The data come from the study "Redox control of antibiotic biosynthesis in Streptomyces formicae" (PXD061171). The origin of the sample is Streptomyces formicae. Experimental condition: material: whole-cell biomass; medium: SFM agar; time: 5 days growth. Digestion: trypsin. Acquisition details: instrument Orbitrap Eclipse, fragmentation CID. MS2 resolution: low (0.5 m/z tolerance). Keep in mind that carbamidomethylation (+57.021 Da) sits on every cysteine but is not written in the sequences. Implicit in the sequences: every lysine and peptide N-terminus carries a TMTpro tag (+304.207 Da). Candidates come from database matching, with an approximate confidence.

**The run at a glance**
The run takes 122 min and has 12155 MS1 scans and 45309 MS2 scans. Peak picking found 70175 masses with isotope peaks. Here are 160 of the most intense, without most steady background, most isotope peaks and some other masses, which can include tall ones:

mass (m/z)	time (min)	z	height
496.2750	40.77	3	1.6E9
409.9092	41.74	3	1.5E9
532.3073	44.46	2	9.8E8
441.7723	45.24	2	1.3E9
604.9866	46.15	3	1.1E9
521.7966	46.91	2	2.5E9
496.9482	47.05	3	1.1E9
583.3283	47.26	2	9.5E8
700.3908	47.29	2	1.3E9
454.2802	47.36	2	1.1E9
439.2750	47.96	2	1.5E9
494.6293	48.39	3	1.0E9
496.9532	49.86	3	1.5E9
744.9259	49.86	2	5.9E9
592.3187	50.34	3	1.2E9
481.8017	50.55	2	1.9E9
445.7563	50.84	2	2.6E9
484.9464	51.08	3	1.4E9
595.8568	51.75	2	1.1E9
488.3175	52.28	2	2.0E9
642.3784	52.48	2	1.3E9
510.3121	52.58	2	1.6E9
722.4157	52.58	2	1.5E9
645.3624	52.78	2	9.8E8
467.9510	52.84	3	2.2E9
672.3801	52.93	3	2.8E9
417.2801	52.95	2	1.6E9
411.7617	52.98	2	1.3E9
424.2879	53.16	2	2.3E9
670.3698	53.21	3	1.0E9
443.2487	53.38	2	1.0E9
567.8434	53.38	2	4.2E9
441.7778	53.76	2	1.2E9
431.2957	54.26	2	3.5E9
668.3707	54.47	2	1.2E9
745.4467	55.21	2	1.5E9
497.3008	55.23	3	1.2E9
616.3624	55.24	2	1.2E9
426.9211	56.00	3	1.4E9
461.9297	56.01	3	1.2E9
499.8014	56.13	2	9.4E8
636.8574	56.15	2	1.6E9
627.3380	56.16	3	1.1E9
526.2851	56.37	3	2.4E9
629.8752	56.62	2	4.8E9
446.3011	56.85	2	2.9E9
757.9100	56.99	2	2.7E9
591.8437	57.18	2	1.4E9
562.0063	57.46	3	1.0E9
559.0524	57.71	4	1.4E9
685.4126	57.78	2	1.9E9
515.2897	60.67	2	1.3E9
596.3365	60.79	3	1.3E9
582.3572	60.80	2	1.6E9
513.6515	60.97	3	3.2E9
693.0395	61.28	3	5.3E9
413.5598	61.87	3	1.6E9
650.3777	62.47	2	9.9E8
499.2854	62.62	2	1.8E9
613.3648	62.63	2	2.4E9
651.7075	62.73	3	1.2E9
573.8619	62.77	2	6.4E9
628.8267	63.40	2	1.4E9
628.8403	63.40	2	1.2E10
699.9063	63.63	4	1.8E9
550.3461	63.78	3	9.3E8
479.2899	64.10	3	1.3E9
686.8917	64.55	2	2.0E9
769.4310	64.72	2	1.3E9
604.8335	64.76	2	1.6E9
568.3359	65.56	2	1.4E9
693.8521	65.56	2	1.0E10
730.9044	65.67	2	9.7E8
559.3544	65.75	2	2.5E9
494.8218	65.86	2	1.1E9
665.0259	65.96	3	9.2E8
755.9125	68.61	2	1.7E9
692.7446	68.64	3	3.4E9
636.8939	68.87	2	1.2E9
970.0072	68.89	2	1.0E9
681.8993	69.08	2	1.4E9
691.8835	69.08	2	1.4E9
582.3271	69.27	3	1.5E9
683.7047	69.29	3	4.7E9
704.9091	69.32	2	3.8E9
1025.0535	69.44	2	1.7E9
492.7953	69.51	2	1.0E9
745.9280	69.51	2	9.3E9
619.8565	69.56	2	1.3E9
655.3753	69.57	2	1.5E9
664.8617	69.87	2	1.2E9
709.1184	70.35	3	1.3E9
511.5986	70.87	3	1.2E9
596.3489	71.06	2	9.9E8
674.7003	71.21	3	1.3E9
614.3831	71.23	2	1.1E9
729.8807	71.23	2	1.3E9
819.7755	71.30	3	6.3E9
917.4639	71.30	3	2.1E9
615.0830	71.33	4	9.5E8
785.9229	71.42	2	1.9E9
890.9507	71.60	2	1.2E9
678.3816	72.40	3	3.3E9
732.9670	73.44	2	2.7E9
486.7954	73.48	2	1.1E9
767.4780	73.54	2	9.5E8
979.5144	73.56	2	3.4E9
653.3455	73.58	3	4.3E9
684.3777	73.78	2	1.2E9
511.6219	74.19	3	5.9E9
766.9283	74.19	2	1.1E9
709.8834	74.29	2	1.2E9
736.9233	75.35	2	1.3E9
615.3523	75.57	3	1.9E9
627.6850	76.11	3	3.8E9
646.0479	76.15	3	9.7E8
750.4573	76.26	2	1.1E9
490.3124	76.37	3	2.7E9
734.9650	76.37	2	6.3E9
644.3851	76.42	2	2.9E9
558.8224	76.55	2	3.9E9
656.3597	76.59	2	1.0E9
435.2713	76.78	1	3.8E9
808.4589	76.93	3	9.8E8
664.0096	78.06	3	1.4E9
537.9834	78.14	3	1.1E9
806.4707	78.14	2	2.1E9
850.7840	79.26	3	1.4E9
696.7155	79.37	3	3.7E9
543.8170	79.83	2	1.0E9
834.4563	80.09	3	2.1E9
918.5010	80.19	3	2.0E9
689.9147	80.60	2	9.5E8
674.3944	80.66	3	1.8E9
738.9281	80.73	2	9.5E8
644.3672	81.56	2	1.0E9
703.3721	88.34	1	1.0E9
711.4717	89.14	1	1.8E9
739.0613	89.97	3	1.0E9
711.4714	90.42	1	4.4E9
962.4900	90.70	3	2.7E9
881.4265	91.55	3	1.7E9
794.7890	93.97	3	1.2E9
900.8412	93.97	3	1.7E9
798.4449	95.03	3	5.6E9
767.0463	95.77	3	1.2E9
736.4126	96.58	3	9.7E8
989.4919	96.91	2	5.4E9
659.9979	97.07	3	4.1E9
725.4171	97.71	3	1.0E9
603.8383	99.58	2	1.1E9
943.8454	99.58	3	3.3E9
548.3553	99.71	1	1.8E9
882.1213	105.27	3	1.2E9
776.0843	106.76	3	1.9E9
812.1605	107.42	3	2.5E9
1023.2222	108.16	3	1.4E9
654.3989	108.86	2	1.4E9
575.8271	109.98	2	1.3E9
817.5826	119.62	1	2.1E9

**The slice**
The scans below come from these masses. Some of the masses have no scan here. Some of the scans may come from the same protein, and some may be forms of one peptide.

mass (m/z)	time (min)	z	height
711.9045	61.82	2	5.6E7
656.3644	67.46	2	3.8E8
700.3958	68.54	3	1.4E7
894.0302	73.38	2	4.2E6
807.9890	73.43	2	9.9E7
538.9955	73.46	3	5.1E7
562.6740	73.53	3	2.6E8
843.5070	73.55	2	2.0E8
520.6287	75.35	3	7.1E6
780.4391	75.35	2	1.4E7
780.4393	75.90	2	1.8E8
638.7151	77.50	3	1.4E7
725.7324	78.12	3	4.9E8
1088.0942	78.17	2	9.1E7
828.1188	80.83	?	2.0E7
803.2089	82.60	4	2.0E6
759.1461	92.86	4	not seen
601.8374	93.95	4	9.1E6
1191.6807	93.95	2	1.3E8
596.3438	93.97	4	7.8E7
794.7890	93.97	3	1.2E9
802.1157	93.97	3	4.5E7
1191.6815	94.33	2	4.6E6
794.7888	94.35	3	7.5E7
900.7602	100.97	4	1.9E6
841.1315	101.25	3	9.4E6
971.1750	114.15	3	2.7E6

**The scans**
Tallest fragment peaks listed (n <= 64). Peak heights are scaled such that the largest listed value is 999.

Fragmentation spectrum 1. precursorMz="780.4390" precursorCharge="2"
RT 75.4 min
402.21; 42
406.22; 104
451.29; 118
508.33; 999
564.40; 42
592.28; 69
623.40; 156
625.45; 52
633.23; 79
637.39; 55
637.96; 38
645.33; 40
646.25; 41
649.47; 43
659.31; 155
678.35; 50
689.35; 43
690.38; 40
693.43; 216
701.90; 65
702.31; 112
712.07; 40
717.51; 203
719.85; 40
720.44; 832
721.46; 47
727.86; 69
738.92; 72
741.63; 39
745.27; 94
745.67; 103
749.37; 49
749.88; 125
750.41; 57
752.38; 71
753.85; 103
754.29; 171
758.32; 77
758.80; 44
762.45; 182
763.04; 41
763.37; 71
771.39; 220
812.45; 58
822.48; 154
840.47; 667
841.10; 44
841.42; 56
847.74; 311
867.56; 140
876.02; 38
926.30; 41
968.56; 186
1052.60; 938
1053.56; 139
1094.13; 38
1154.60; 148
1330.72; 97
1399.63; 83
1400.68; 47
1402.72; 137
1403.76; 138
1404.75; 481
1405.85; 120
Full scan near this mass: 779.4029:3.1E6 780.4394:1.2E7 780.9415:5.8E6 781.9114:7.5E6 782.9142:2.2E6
Leading candidate: TWTFPDGK
Reliability: confident
Ion assignments:
508.33 → y2
1052.60 → b6
720.44 → y4
840.47 → b4
771.39 → precursor-18^2
693.43 → b3
968.56 → y6
623.40 → y3
822.48 → b4-18
1154.60 → y7
867.56 → y5
1053.56 → b6+i
451.29 → y1
406.22 → b1
592.28 → b2
812.45 → a4
721.46 → y4+i
564.40 → a2

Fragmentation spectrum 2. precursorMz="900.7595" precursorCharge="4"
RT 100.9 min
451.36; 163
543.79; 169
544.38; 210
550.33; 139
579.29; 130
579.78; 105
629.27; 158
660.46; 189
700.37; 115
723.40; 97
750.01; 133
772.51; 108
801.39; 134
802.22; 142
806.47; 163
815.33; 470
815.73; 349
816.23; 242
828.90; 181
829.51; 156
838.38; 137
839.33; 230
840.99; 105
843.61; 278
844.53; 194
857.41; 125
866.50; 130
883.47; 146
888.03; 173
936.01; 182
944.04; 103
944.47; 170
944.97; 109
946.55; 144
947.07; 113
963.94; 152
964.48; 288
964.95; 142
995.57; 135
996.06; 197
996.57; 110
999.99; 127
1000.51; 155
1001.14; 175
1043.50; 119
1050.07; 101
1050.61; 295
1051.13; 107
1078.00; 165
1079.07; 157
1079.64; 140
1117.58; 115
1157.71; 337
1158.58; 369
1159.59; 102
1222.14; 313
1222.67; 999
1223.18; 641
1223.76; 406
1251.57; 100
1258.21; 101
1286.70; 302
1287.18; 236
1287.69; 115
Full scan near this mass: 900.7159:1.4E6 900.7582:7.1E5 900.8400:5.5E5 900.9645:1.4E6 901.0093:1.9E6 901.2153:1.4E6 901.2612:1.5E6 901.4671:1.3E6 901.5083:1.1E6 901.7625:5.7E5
Leading candidate: AVSPLAWGAPENLVPVEVERPSPGLTEILVR
Reliability: possible
Ion assignments:
1222.67 → y22^2
815.33 → y22^3
1157.71 → b9
1286.70 → y24^2
843.61 → y7 or b6
629.27 → y5
995.57 → y18^2
772.51 → b5

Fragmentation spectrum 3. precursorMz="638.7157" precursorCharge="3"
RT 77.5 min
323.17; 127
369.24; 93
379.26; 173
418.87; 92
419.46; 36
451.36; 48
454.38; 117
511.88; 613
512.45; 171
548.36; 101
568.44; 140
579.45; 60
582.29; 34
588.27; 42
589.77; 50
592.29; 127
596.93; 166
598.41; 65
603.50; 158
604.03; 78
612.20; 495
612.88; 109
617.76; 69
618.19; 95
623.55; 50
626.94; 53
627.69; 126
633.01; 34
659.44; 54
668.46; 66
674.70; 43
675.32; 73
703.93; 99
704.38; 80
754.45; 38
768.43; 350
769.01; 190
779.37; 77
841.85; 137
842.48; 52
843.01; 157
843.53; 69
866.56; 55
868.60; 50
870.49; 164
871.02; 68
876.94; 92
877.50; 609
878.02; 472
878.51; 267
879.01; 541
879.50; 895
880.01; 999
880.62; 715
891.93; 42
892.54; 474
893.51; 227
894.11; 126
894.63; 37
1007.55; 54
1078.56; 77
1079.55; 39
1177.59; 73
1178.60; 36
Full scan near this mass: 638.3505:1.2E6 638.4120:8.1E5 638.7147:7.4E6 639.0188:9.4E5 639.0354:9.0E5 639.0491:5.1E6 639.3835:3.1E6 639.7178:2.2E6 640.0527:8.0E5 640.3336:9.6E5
Leading candidate: KVADLSLAEFGR
Reliability: confident
Ion assignments:
879.50 → a3
511.88 → b4^2
612.20 → b6^2
892.54 → y8
768.43 → b9^2
893.51 → y8+i
379.26 → y3
870.49 → b11^2
568.44 → b5^2
841.85 → b10^2
454.38 → b3^2
703.93 → b8^2
369.24 → b1^2
418.87 → b2^2
1078.56 → y10
779.37 → y7
1177.59 → y11
668.46 → b7^2
579.45 → y5
1007.55 → y9
1079.55 → y10+i
1178.60 → y11+i

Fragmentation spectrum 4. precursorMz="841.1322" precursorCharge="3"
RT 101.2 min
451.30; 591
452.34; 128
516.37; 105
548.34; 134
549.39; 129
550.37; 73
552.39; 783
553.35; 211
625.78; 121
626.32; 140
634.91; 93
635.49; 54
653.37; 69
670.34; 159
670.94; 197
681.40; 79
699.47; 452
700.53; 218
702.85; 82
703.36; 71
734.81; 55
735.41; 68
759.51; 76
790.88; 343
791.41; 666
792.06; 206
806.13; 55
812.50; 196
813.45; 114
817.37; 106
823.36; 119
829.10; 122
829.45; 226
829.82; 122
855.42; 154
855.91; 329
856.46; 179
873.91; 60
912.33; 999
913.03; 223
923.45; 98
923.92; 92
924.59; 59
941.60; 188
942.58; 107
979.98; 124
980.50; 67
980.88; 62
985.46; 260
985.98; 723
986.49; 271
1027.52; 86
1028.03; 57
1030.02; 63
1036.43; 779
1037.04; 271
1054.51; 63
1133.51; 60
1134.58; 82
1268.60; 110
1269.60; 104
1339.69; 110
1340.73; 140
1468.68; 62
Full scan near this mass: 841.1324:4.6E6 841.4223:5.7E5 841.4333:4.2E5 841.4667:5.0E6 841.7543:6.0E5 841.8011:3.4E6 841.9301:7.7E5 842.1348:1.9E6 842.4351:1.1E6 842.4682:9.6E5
Leading candidate: SNSFADQTLAQIELFTK
Reliability: confident
Ion assignments:
912.33 → b14^2
552.39 → y2
1036.43 → b16^2 or b7-18
985.98 → b15^2
791.41 → b12^2
451.30 → y1
699.47 → y3
700.53 → y3+i
553.35 → y2+i
812.50 → y4
941.60 → y5
856.46 → y12^2
670.34 → b10^2
855.42 → b13^2
452.34 → y1+i
813.45 → y4+i
1268.60 → b9
1339.69 → b10
942.58 → y5+i
1269.60 → b9+i
634.91 → b9^2
681.40 → y3-18
1054.51 → b7

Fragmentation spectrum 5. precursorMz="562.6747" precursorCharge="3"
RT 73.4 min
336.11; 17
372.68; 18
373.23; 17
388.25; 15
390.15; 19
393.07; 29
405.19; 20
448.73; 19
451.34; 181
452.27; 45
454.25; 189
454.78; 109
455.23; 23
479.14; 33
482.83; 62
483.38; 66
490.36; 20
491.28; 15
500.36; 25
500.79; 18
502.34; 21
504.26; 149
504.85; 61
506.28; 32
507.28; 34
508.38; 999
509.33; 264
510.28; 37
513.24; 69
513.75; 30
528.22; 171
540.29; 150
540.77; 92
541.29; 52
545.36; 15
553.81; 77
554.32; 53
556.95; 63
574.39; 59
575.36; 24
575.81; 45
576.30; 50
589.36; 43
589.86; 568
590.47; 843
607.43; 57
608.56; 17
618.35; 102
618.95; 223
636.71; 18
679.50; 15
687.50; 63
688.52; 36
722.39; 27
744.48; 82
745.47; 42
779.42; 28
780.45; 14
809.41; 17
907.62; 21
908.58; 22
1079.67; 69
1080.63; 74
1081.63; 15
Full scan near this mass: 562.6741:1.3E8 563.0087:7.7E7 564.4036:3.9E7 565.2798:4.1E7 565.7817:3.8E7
Leading candidate: AVVLGYGDVGK
Reliability: confident
Ion assignments:
508.38 → y2
589.86 → b9^2
509.33 → y2+i
454.25 → b6^2
451.34 → y1
540.29 → b8^2
618.35 → b10^2
744.48 → b5
1079.67 → b8
687.50 → b4
482.83 → b7^2
574.39 → b3
607.43 → y3
452.27 → y1+i
745.47 → b5+i
688.52 → b4+i
779.42 → y5
722.39 → y4
500.36 → y7^2
575.36 → b3+i
907.62 → b6
608.56 → y3+i
780.45 → y5+i

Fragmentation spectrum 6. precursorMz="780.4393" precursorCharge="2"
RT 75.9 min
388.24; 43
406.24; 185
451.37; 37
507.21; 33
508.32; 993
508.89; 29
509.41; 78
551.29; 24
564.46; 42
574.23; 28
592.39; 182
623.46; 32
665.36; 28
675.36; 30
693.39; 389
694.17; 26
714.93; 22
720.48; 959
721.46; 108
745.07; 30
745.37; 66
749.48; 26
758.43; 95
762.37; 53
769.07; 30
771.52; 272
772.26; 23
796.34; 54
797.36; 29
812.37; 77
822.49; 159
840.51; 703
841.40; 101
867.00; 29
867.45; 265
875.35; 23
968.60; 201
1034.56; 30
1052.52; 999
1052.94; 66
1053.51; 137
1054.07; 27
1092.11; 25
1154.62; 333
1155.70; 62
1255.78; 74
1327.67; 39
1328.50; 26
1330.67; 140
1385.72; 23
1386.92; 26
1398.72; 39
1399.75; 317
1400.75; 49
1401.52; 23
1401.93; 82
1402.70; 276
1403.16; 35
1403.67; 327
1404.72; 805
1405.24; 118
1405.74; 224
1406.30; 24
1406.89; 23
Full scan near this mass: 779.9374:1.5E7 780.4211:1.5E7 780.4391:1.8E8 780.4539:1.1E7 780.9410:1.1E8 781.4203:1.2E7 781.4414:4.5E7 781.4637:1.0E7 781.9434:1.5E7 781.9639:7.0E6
Same precursor as scan 1. Shared peaks include that scan's b6, y1, y2, y3, y4, y5, y6 and y7.
Leading candidate: TWTFPDGK
Reliability: confident
Ion assignments:
1052.52 → b6
508.32 → y2
720.48 → y4
840.51 → b4
693.39 → b3
1154.62 → y7
771.52 → precursor-18^2
867.45 → y5
968.60 → y6
406.24 → b1
592.39 → b2
822.49 → b4-18
721.46 → y4+i
841.40 → b4+i
1155.70 → y7+i
564.46 → a2
451.37 → y1
623.46 → y3
1034.56 → b6-18
675.36 → b3-18
665.36 → a3
574.23 → b2-18

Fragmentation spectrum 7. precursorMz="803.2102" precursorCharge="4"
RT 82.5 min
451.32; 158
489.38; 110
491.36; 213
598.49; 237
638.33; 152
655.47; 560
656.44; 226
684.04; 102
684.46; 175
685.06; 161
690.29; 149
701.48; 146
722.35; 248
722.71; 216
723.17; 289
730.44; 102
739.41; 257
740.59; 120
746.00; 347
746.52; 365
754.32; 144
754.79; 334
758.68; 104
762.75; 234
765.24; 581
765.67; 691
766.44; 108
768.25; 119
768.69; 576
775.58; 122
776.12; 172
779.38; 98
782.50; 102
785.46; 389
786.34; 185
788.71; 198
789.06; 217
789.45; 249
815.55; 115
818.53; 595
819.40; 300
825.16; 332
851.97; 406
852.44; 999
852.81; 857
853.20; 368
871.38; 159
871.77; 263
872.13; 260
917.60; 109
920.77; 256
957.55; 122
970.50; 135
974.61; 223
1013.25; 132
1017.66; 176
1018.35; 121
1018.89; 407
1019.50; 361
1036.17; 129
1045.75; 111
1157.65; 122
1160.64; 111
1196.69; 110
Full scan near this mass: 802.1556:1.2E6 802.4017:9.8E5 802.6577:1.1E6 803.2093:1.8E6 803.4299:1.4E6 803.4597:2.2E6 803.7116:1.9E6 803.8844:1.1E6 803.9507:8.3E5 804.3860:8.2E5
Leading candidate: ALPDNVQDLKPLHDAGVYGFK
Reliability: confident
Ion assignments:
852.44 → b10^2
818.53 → y4
765.24 → b16^3
655.47 → y3
746.52 → b15^3
754.79 → y11^2
819.40 → y4+i
598.49 → y2
656.44 → y3+i
974.61 → y6
451.32 → y1
701.48 → b4
970.50 → y12^2
1157.65 → b8
957.55 → y6-17 or b12^2
815.55 → b5
1045.75 → y7
1160.64 → y8
489.38 → b2
1196.69 → b17^2
917.60 → y5

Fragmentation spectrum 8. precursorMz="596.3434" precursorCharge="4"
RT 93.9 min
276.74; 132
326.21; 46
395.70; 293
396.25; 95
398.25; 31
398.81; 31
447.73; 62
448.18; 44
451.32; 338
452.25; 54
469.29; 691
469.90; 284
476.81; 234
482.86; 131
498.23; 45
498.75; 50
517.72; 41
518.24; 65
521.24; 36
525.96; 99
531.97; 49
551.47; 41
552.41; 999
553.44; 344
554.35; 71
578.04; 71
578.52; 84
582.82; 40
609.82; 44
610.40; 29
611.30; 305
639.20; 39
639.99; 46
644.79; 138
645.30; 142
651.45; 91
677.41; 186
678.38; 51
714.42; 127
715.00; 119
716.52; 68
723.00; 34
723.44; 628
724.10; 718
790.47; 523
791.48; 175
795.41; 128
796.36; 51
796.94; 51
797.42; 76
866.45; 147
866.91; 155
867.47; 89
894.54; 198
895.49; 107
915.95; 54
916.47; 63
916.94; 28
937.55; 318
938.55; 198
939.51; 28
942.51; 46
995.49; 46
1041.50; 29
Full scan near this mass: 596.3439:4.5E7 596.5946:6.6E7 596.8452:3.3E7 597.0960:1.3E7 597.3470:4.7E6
Leading candidate: DGSLLFPAINVNDAVTK
Reliability: confident
Ion assignments:
552.41 → y2
469.29 → b6^2
723.44 → y11^2
790.47 → b5
451.32 → y1
937.55 → b6
395.70 → b5^2
938.55 → b6+i
677.41 → b4
791.48 → b5+i
866.91 → b14^2
276.74 → y2^2
714.42 → y11-18^2
525.96 → y7^2
651.45 → y3
716.52 → b11^2
452.25 → y1+i
678.38 → b4+i
796.94 → y12^2
326.21 → y3^2
609.82 → b9^2
582.82 → y8^2

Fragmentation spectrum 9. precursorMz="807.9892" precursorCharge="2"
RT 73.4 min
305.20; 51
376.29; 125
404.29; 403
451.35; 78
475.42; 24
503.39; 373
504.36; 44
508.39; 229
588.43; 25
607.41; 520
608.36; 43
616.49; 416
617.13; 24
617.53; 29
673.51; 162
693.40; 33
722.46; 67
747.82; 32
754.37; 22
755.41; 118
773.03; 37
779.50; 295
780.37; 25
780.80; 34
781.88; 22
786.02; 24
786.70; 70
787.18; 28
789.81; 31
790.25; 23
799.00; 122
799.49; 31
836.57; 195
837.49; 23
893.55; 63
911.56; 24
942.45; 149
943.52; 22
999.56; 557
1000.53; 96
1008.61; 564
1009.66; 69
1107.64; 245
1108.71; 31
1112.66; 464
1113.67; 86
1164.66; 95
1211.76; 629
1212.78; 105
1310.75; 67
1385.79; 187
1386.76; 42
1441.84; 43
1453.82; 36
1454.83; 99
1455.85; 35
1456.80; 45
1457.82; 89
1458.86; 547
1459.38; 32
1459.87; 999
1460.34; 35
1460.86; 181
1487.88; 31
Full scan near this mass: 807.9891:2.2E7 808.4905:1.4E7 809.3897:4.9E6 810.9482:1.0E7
Relative to scan 5, this peptide measures about 71.04 Da lighter. Recurring here: that scan's y1, y2, y3, y4 and y5. Moved by the same mass: scan 5's b3 to 503.39 (b2 here), b4 to 616.49 (b3 here), b5 to 673.51 (b4 here), b6 to 836.57 (b5 here), b8 to 1008.61 (b7 here).
Leading candidate: VVLGYGDVGK
Reliability: confident
Ion assignments:
1211.76 → y9
1008.61 → b7
999.56 → y7
607.41 → y3
1112.66 → y8
616.49 → b3
404.29 → b1
503.39 → b2
779.50 → y5
1107.64 → b8
508.39 → y2
836.57 → b5
673.51 → b4
942.45 → y6
376.29 → a1
799.00 → precursor-18^2
1212.78 → y9+i
1000.53 → y7+i
1164.66 → b9
1113.67 → y8+i
451.35 → y1
1009.66 → b7+i
722.46 → y4
893.55 → b6
504.36 → b2+i
608.36 → y3+i
1108.71 → b8+i
588.43 → a3
780.37 → y5+i
475.42 → a2
837.49 → b5+i
943.52 → y6+i

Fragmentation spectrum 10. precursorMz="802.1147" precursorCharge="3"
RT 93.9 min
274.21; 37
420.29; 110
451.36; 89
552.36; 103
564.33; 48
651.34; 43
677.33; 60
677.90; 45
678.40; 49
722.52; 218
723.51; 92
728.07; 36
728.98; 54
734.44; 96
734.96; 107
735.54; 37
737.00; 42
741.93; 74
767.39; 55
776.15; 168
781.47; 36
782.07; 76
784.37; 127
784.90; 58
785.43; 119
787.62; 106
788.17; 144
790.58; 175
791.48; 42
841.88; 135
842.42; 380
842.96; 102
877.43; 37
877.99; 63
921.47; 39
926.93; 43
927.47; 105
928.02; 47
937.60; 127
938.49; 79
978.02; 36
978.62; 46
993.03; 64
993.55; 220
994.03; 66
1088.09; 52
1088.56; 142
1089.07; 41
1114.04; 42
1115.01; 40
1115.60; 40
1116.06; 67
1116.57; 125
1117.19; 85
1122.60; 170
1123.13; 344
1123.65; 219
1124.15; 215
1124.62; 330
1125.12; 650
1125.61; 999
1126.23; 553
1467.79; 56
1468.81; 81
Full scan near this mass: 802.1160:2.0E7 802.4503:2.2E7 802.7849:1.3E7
Relative to scan 8, this peptide measures about 21.98 Da heavier. Shared peaks include scan 8's b4, b5, b6, y1, y2 and y3. Moved by the same mass, divided by the ion's charge: scan 8's b14^2 to 877.43, y11^2 to 734.44.
Leading candidate: DGSLLFPAINVNDAVTK plus a sodium ion in place of a proton (+21.982 Da), site not determined
Reliability: probable
Ion assignments:
842.42 → b13^2
993.55 → y16^2
722.52 → y4
790.58 → b5
937.60 → b6
420.29 → b1
927.47 → b15^2
552.36 → y2
734.44 → y11^2
723.51 → y4+i
451.36 → y1
938.49 → b6+i
677.33 → b4
1467.79 → y11
564.33 → b3
651.34 → y3
791.48 → b5+i
877.43 → b14^2

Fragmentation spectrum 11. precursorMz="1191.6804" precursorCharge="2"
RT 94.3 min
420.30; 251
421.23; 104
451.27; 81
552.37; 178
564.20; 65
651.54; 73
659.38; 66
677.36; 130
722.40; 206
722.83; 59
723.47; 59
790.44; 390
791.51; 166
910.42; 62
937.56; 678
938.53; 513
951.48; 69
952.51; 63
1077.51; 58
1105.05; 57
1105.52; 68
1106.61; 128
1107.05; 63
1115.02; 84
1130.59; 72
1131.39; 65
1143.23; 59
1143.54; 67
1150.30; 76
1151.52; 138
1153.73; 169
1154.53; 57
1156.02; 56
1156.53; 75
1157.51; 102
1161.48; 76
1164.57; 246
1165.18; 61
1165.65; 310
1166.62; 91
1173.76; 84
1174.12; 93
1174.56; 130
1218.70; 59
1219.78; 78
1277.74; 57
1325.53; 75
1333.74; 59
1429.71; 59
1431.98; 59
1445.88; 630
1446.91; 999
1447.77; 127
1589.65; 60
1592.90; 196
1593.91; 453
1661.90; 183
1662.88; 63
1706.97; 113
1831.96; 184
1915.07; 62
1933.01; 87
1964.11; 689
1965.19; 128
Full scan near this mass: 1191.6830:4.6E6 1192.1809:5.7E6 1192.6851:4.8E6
The same neutral mass as scan 8, in a different charge state and at about the same time. Recurring here: scan 8's b4, b5, b6, y1, y2 and y3.
Leading candidate: DGSLLFPAINVNDAVTK
Reliability: confident
Ion assignments:
937.56 → b6
1445.88 → y11
938.53 → b6+i
790.44 → b5
420.30 → b1
1164.57 → y8
722.40 → y4
1592.90 → y12
552.37 → y2
791.51 → b5+i
677.36 → b4
451.27 → y1
651.54 → y3
951.48 → y6
1105.52 → b8
659.38 → b4-18
564.20 → b3
1915.07 → b16-17
1431.98 → b11
1218.70 → b9
1277.74 → y9

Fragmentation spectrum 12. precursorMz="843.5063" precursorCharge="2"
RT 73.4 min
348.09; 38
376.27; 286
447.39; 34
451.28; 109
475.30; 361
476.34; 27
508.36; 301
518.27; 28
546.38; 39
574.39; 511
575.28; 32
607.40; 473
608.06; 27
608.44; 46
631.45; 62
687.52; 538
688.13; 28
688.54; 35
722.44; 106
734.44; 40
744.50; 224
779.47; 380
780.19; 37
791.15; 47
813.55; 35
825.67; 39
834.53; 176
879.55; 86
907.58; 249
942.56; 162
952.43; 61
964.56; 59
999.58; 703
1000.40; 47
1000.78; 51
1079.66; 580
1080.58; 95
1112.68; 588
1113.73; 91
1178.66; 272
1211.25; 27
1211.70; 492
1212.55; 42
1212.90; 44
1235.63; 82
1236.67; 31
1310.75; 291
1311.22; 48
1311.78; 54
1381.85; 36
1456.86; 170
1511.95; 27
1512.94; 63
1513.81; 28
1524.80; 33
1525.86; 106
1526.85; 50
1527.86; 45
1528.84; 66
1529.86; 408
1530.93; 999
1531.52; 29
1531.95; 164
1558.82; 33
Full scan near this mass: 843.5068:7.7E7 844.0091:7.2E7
Same neutral mass as scan 5, in a different charge state and at about the same time. The peaks in common include scan 5's b5, b6, b8, y1, y2, y3, y4 and y5.
Leading candidate: AVVLGYGDVGK
Reliability: confident
Ion assignments:
999.58 → y7
1112.68 → y8
1079.66 → b8
687.52 → b4
574.39 → b3
1211.70 → y9
607.40 → y3
779.47 → y5
475.30 → b2
508.36 → y2
1310.75 → y10
376.27 → b1
1178.66 → b9
907.58 → b6
744.50 → b5
834.53 → precursor-18^2
942.56 → y6
451.28 → y1
722.44 → y4
1080.58 → b8+i
1113.73 → y8+i
879.55 → a6
1235.63 → b10
964.56 → b7
1000.40 → y7+i
1212.55 → y9+i
546.38 → a3
447.39 → a2
575.28 → b3+i
1236.67 → b10+i
476.34 → b2+i

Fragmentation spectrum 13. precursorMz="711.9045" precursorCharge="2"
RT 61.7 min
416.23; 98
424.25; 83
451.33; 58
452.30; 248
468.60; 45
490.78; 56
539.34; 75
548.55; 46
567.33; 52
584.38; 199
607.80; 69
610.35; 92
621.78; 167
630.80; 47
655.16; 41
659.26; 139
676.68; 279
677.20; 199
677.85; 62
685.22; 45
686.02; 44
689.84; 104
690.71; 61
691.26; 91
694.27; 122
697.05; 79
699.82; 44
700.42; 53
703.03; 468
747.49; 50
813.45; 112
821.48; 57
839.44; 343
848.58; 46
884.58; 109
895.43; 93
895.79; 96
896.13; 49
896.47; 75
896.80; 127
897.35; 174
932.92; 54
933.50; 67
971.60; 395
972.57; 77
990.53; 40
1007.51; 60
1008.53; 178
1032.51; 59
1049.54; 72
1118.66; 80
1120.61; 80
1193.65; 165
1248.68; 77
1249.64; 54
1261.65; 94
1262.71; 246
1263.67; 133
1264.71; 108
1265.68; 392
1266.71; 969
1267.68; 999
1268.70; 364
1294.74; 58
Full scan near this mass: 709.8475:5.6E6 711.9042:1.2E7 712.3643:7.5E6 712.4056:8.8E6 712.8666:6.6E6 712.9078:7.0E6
Leading candidate: FSATQPLAGAR
Reliability: confident
Ion assignments:
703.03 → precursor-18^2
971.60 → y10
839.44 → b5
452.30 → b1
584.38 → y6
813.45 → y8
884.58 → y9
610.35 → b3
424.25 → a1
1120.61 → b8
972.57 → y10+i
1248.68 → b10
539.34 → b2
1049.54 → b7
1032.51 → b7-17
821.48 → b5-18
1249.64 → b10+i
567.33 → y6-17

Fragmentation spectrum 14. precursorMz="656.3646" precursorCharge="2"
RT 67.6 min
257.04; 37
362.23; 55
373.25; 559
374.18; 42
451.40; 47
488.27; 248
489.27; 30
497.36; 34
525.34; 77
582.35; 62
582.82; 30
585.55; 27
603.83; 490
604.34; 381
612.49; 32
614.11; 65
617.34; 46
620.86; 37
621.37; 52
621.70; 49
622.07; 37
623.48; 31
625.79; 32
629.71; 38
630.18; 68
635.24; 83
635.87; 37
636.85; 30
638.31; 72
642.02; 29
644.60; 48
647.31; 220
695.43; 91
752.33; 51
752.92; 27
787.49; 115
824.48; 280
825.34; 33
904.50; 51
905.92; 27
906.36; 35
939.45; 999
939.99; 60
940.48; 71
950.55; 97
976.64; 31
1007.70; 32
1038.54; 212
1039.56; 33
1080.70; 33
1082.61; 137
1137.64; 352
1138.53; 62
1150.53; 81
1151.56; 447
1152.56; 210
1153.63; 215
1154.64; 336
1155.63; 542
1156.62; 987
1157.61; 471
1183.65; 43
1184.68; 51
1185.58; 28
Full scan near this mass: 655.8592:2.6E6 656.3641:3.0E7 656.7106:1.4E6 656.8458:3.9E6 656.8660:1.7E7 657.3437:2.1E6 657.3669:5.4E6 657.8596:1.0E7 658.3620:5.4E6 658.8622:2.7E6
Leading candidate: GYGLEDVVR
Reliability: confident
Ion assignments:
939.45 → b6
373.25 → y3
1137.64 → b8
824.48 → b5
488.27 → y4
647.31 → precursor-18^2
1038.54 → b7
787.49 → y7
950.55 → y8
695.43 → b4
525.34 → b2
1138.53 → b8+i
582.35 → b3
362.23 → b1
617.34 → y5
374.18 → y3+i
497.36 → a2
1039.56 → b7+i
825.34 → b5+i
489.27 → y4+i

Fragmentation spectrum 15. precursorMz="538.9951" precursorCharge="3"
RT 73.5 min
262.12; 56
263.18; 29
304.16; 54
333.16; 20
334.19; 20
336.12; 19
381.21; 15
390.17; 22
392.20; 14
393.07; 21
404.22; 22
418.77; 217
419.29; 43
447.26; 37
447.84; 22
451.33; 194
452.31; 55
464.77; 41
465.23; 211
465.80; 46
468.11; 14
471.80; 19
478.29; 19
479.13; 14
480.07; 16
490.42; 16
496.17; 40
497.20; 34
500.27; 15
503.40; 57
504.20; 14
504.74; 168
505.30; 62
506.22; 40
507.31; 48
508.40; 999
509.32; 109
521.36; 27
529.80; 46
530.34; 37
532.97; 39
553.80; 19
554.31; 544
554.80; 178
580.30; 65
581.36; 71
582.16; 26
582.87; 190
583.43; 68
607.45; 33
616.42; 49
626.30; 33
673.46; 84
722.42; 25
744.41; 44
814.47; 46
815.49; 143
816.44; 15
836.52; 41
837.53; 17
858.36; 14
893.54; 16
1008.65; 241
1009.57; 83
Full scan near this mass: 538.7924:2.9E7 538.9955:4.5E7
The same neutral mass as scan 9, at another charge and at about the same time. Shared peaks include that scan's b4, b5, b6, b7, y1, y2, y3 and y4.
Leading candidate: VVLGYGDVGK
Reliability: confident
Ion assignments:
508.40 → y2
554.31 → b8^2
1008.65 → b7
418.77 → b5^2
451.33 → y1
582.87 → b9^2
504.74 → b7^2
509.32 → y2+i
673.46 → b4
1009.57 → b7+i
503.40 → b2
452.31 → y1+i
616.42 → b3
836.52 → b5
447.26 → b6^2
607.45 → y3
722.42 → y4
390.17 → y5^2
404.22 → b1
837.53 → b5+i
893.54 → b6

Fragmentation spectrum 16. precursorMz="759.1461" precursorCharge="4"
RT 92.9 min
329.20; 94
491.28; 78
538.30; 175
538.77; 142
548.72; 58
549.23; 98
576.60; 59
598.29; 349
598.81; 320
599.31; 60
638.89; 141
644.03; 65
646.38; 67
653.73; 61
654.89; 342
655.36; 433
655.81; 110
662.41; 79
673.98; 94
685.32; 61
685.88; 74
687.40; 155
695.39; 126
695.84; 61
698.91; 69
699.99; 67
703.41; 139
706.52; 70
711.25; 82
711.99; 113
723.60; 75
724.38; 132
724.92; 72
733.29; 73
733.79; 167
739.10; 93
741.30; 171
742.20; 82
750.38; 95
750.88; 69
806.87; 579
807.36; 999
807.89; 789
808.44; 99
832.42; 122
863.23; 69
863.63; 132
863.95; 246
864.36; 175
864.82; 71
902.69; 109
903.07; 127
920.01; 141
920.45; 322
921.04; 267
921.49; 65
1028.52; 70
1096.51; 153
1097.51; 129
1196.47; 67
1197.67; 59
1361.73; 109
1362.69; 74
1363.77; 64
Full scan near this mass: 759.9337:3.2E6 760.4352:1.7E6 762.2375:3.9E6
Leading candidate: LEDFGDDVLLPGLVDTHVHVNDPGR
Reliability: probable
Ion assignments:
807.36 → y15^2
598.29 → b8^2
654.89 → b9^2
920.45 → y17^2
863.95 → y16^2
864.36 → b21^3
538.30 → y15^3
1096.51 → b7
1097.51 → b7+i
902.69 → b22^3
329.20 → y3
662.41 → b3
723.60 → y20^3
685.32 → y19^3

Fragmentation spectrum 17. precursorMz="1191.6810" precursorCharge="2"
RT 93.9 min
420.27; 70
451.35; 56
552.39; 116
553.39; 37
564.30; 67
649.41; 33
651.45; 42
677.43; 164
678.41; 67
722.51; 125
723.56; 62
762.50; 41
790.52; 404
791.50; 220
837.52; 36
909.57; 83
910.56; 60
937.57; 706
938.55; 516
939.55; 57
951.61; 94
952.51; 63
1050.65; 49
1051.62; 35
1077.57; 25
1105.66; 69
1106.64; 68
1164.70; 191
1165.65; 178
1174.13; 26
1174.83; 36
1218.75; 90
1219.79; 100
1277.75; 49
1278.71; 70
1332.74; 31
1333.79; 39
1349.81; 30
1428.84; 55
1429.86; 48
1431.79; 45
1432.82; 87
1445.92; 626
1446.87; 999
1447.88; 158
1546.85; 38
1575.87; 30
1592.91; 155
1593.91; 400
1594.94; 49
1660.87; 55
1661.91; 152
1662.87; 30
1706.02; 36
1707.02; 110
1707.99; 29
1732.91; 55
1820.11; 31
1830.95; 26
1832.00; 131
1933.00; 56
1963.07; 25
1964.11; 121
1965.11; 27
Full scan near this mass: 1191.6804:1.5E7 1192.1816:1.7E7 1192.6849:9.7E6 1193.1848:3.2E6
The same precursor as scan 11 and at about the same time. Shared peaks include that scan's y2, y3, y4, y6, y8, y9, y11 and y12.
Leading candidate: DGSLLFPAINVNDAVTK
Reliability: confident
Ion assignments:
937.57 → b6
1445.92 → y11
938.55 → b6+i
790.52 → b5
791.50 → b5+i
1164.70 → y8
677.43 → b4
1592.91 → y12
722.51 → y4
552.39 → y2
951.61 → y6
1218.75 → b9
909.57 → a6
420.27 → b1
1105.66 → b8
564.30 → b3
678.41 → b4+i
952.51 → y6+i
451.35 → y1
1428.84 → y11-17
1660.87 → b13
1277.75 → y9
1050.65 → y7
1429.86 → y11-17+i
1431.79 → b11
651.45 → y3
762.50 → a5
553.39 → y2+i
1706.02 → y13
837.52 → y5
1051.62 → y7+i
649.41 → a4
1332.74 → b10
1575.87 → y12-17
1830.95 → b15
1077.57 → a8
1963.07 → y16

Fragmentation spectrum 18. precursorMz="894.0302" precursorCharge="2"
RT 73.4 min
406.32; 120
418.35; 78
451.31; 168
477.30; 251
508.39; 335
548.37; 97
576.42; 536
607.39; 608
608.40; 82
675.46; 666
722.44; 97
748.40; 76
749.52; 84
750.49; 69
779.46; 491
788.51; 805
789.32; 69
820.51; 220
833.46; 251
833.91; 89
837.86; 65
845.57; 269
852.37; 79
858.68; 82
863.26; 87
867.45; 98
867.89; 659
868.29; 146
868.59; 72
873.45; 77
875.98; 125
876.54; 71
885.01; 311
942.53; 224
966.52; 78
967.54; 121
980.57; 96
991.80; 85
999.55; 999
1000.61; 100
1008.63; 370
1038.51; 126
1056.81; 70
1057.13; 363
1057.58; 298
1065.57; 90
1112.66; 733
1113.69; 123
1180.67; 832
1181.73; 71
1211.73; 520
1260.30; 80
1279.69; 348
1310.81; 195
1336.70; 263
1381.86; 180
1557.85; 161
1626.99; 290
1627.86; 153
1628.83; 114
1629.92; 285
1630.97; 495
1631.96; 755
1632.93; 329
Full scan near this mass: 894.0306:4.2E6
Against scan 5, this peptide measures about 101.04 Da heavier. Shared peaks include scan 5's y1, y2, y3, y4 and y5. Moved by the same mass: that scan's b3 to 675.46 (b4 here), b4 to 788.51 (b5 here), b5 to 845.57 (b6 here), b6 to 1008.63 (b7 here), b8 to 1180.67 (b9 here).
Leading candidate: TAVVLGYGDVGK
Reliability: confident
Ion assignments:
999.55 → y7
1180.67 → b9
788.51 → b5
1112.66 → y8
675.46 → b4
607.39 → y3
576.42 → b3
1211.73 → y9
779.46 → y5
1008.63 → b7
1279.69 → b10
508.39 → y2
885.01 → precursor-18^2
845.57 → b6
1336.70 → b11
477.30 → b2
942.53 → y6
1310.81 → y10
1381.86 → y11
451.31 → y1
1113.69 → y8+i
406.32 → b1
1000.61 → y7+i
722.44 → y4
548.37 → a3
1065.57 → b8
608.40 → y3+i
1181.73 → b9+i
789.32 → b5+i

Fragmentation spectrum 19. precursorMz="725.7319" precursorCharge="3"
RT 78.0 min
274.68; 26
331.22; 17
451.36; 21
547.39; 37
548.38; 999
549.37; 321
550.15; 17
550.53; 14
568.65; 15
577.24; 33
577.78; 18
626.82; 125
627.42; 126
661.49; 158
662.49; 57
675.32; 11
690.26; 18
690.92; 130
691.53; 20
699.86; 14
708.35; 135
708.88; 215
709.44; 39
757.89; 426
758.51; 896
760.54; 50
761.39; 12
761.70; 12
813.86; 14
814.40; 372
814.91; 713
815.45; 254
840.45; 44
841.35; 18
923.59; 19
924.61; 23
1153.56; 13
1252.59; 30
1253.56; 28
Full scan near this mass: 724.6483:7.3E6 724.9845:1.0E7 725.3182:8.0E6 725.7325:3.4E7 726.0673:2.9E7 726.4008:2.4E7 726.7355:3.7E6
Leading candidate: QDEYPTDVYVLPK
Reliability: confident
Ion assignments:
548.38 → y2
757.89 → b10^2
814.40 → b11^2 or y11^2
549.37 → y2+i
661.49 → y3
708.35 → b9^2
626.82 → b8^2
662.49 → y3+i
760.54 → y4
840.45 → b4
577.24 → b7^2
1252.59 → b8
1253.56 → b8+i
451.36 → y1
923.59 → y5
841.35 → b4+i
1153.56 → b7
761.39 → y4+i

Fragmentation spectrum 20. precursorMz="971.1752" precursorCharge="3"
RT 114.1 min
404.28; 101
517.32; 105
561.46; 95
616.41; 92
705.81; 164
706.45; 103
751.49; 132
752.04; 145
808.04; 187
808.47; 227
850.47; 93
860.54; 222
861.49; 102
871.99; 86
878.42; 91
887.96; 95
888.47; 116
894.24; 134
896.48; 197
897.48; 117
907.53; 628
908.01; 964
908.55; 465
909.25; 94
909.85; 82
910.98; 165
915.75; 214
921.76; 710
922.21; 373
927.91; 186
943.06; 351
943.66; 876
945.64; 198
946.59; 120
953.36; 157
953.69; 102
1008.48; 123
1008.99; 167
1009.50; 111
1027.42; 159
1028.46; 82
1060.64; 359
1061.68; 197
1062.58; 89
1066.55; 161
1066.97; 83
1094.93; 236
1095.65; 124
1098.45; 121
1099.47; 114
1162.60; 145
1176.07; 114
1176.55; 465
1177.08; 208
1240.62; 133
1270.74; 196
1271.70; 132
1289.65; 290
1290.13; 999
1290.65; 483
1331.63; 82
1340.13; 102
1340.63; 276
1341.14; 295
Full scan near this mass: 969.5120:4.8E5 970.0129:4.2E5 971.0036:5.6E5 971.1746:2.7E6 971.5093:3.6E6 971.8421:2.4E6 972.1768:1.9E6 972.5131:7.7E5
Leading candidate: VIVTEVDPICALQAAMDGYQVTTL
Reliability: probable
Ion assignments:
1290.13 → b21^2
907.53 → b14^2
1176.55 → b19^2
1060.64 → b7
943.06 → b15^2
1094.93 → b18^2
945.64 → b6
896.48 → y8
1061.68 → b7+i
1270.74 → b9
808.04 → b12^2
1027.42 → y9
1271.70 → b9+i
1008.48 → b16^2
1098.45 → y10
946.59 → b6+i
897.48 → y8+i
517.32 → b2
1340.13 → b22^2
404.28 → b1
561.46 → y5
616.41 → b3
878.42 → y8-18
871.99 → b13^2
1028.46 → y9+i

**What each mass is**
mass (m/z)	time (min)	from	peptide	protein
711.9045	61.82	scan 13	FSATQPLAGAR	ahcY
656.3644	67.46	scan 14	GYGLEDVVR	allantoinase (A0A291QIU8)
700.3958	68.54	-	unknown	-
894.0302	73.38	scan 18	TAVVLGYGDVGK	ahcY
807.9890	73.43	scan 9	VVLGYGDVGK	ahcY
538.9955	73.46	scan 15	VVLGYGDVGK	ahcY
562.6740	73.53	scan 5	AVVLGYGDVGK	ahcY
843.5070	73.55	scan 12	AVVLGYGDVGK	ahcY
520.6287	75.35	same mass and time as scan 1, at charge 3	TWTFPDGK	ahcY
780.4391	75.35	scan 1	TWTFPDGK	ahcY
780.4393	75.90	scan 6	TWTFPDGK	ahcY
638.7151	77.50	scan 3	KVADLSLAEFGR	ahcY
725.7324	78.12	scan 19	QDEYPTDVYVLPK	ahcY
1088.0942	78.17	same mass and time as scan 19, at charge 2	QDEYPTDVYVLPK	ahcY
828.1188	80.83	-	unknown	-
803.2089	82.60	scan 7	ALPDNVQDLKPLHDAGVYGFK	allantoinase (A0A291QIU8)
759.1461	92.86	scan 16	LEDFGDDVLLPGLVDTHVHVNDPGR	allantoinase (A0A291QIU8)
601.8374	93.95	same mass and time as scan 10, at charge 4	DGSLLFPAINVNDAVTK with a sodium ion in place of a proton (+21.982 Da) (unlocalised)	ahcY
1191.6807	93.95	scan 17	DGSLLFPAINVNDAVTK	ahcY
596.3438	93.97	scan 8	DGSLLFPAINVNDAVTK	ahcY
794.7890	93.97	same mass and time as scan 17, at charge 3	DGSLLFPAINVNDAVTK	ahcY
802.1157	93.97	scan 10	DGSLLFPAINVNDAVTK, carrying a sodium ion in place of a proton (+21.982 Da) at an undetermined site	ahcY
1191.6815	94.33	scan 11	DGSLLFPAINVNDAVTK	ahcY
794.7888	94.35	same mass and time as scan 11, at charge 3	DGSLLFPAINVNDAVTK	ahcY
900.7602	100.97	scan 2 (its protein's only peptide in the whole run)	AVSPLAWGAPENLVPVEVERPSPGLTEILVR (only a guess)	Bifunctional protein: zinc-containing alcohol dehydrogenase, quinone oxidoreductase (NADPH:quinone reductase), Similar to arginate lyase (A0A291QGQ3), if the peptide is right (rests on one peptide)
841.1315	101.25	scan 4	SNSFADQTLAQIELFTK	ahcY
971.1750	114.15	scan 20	VIVTEVDPICALQAAMDGYQVTTL	ahcY

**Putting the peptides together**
- Scans 1, 3, 4, 5, 6, 8, 9, 10, 11, 12, 13, 15, 17, 18, 19 and 20: 10 peptides of Adenosylhomocysteinase (ahcY, A0A291Q9P7). These scans cover residues 10-21, 41-51, 221-237, 266-277, 290-313, 379-386 and 411-440 of its 484 residues.
- Scans 7, 14 and 16: 3 peptides of allantoinase (KY5_6613, A0A291QIU8). These scans cover residues 51-75, 134-154 and 353-361 of its 449 residues.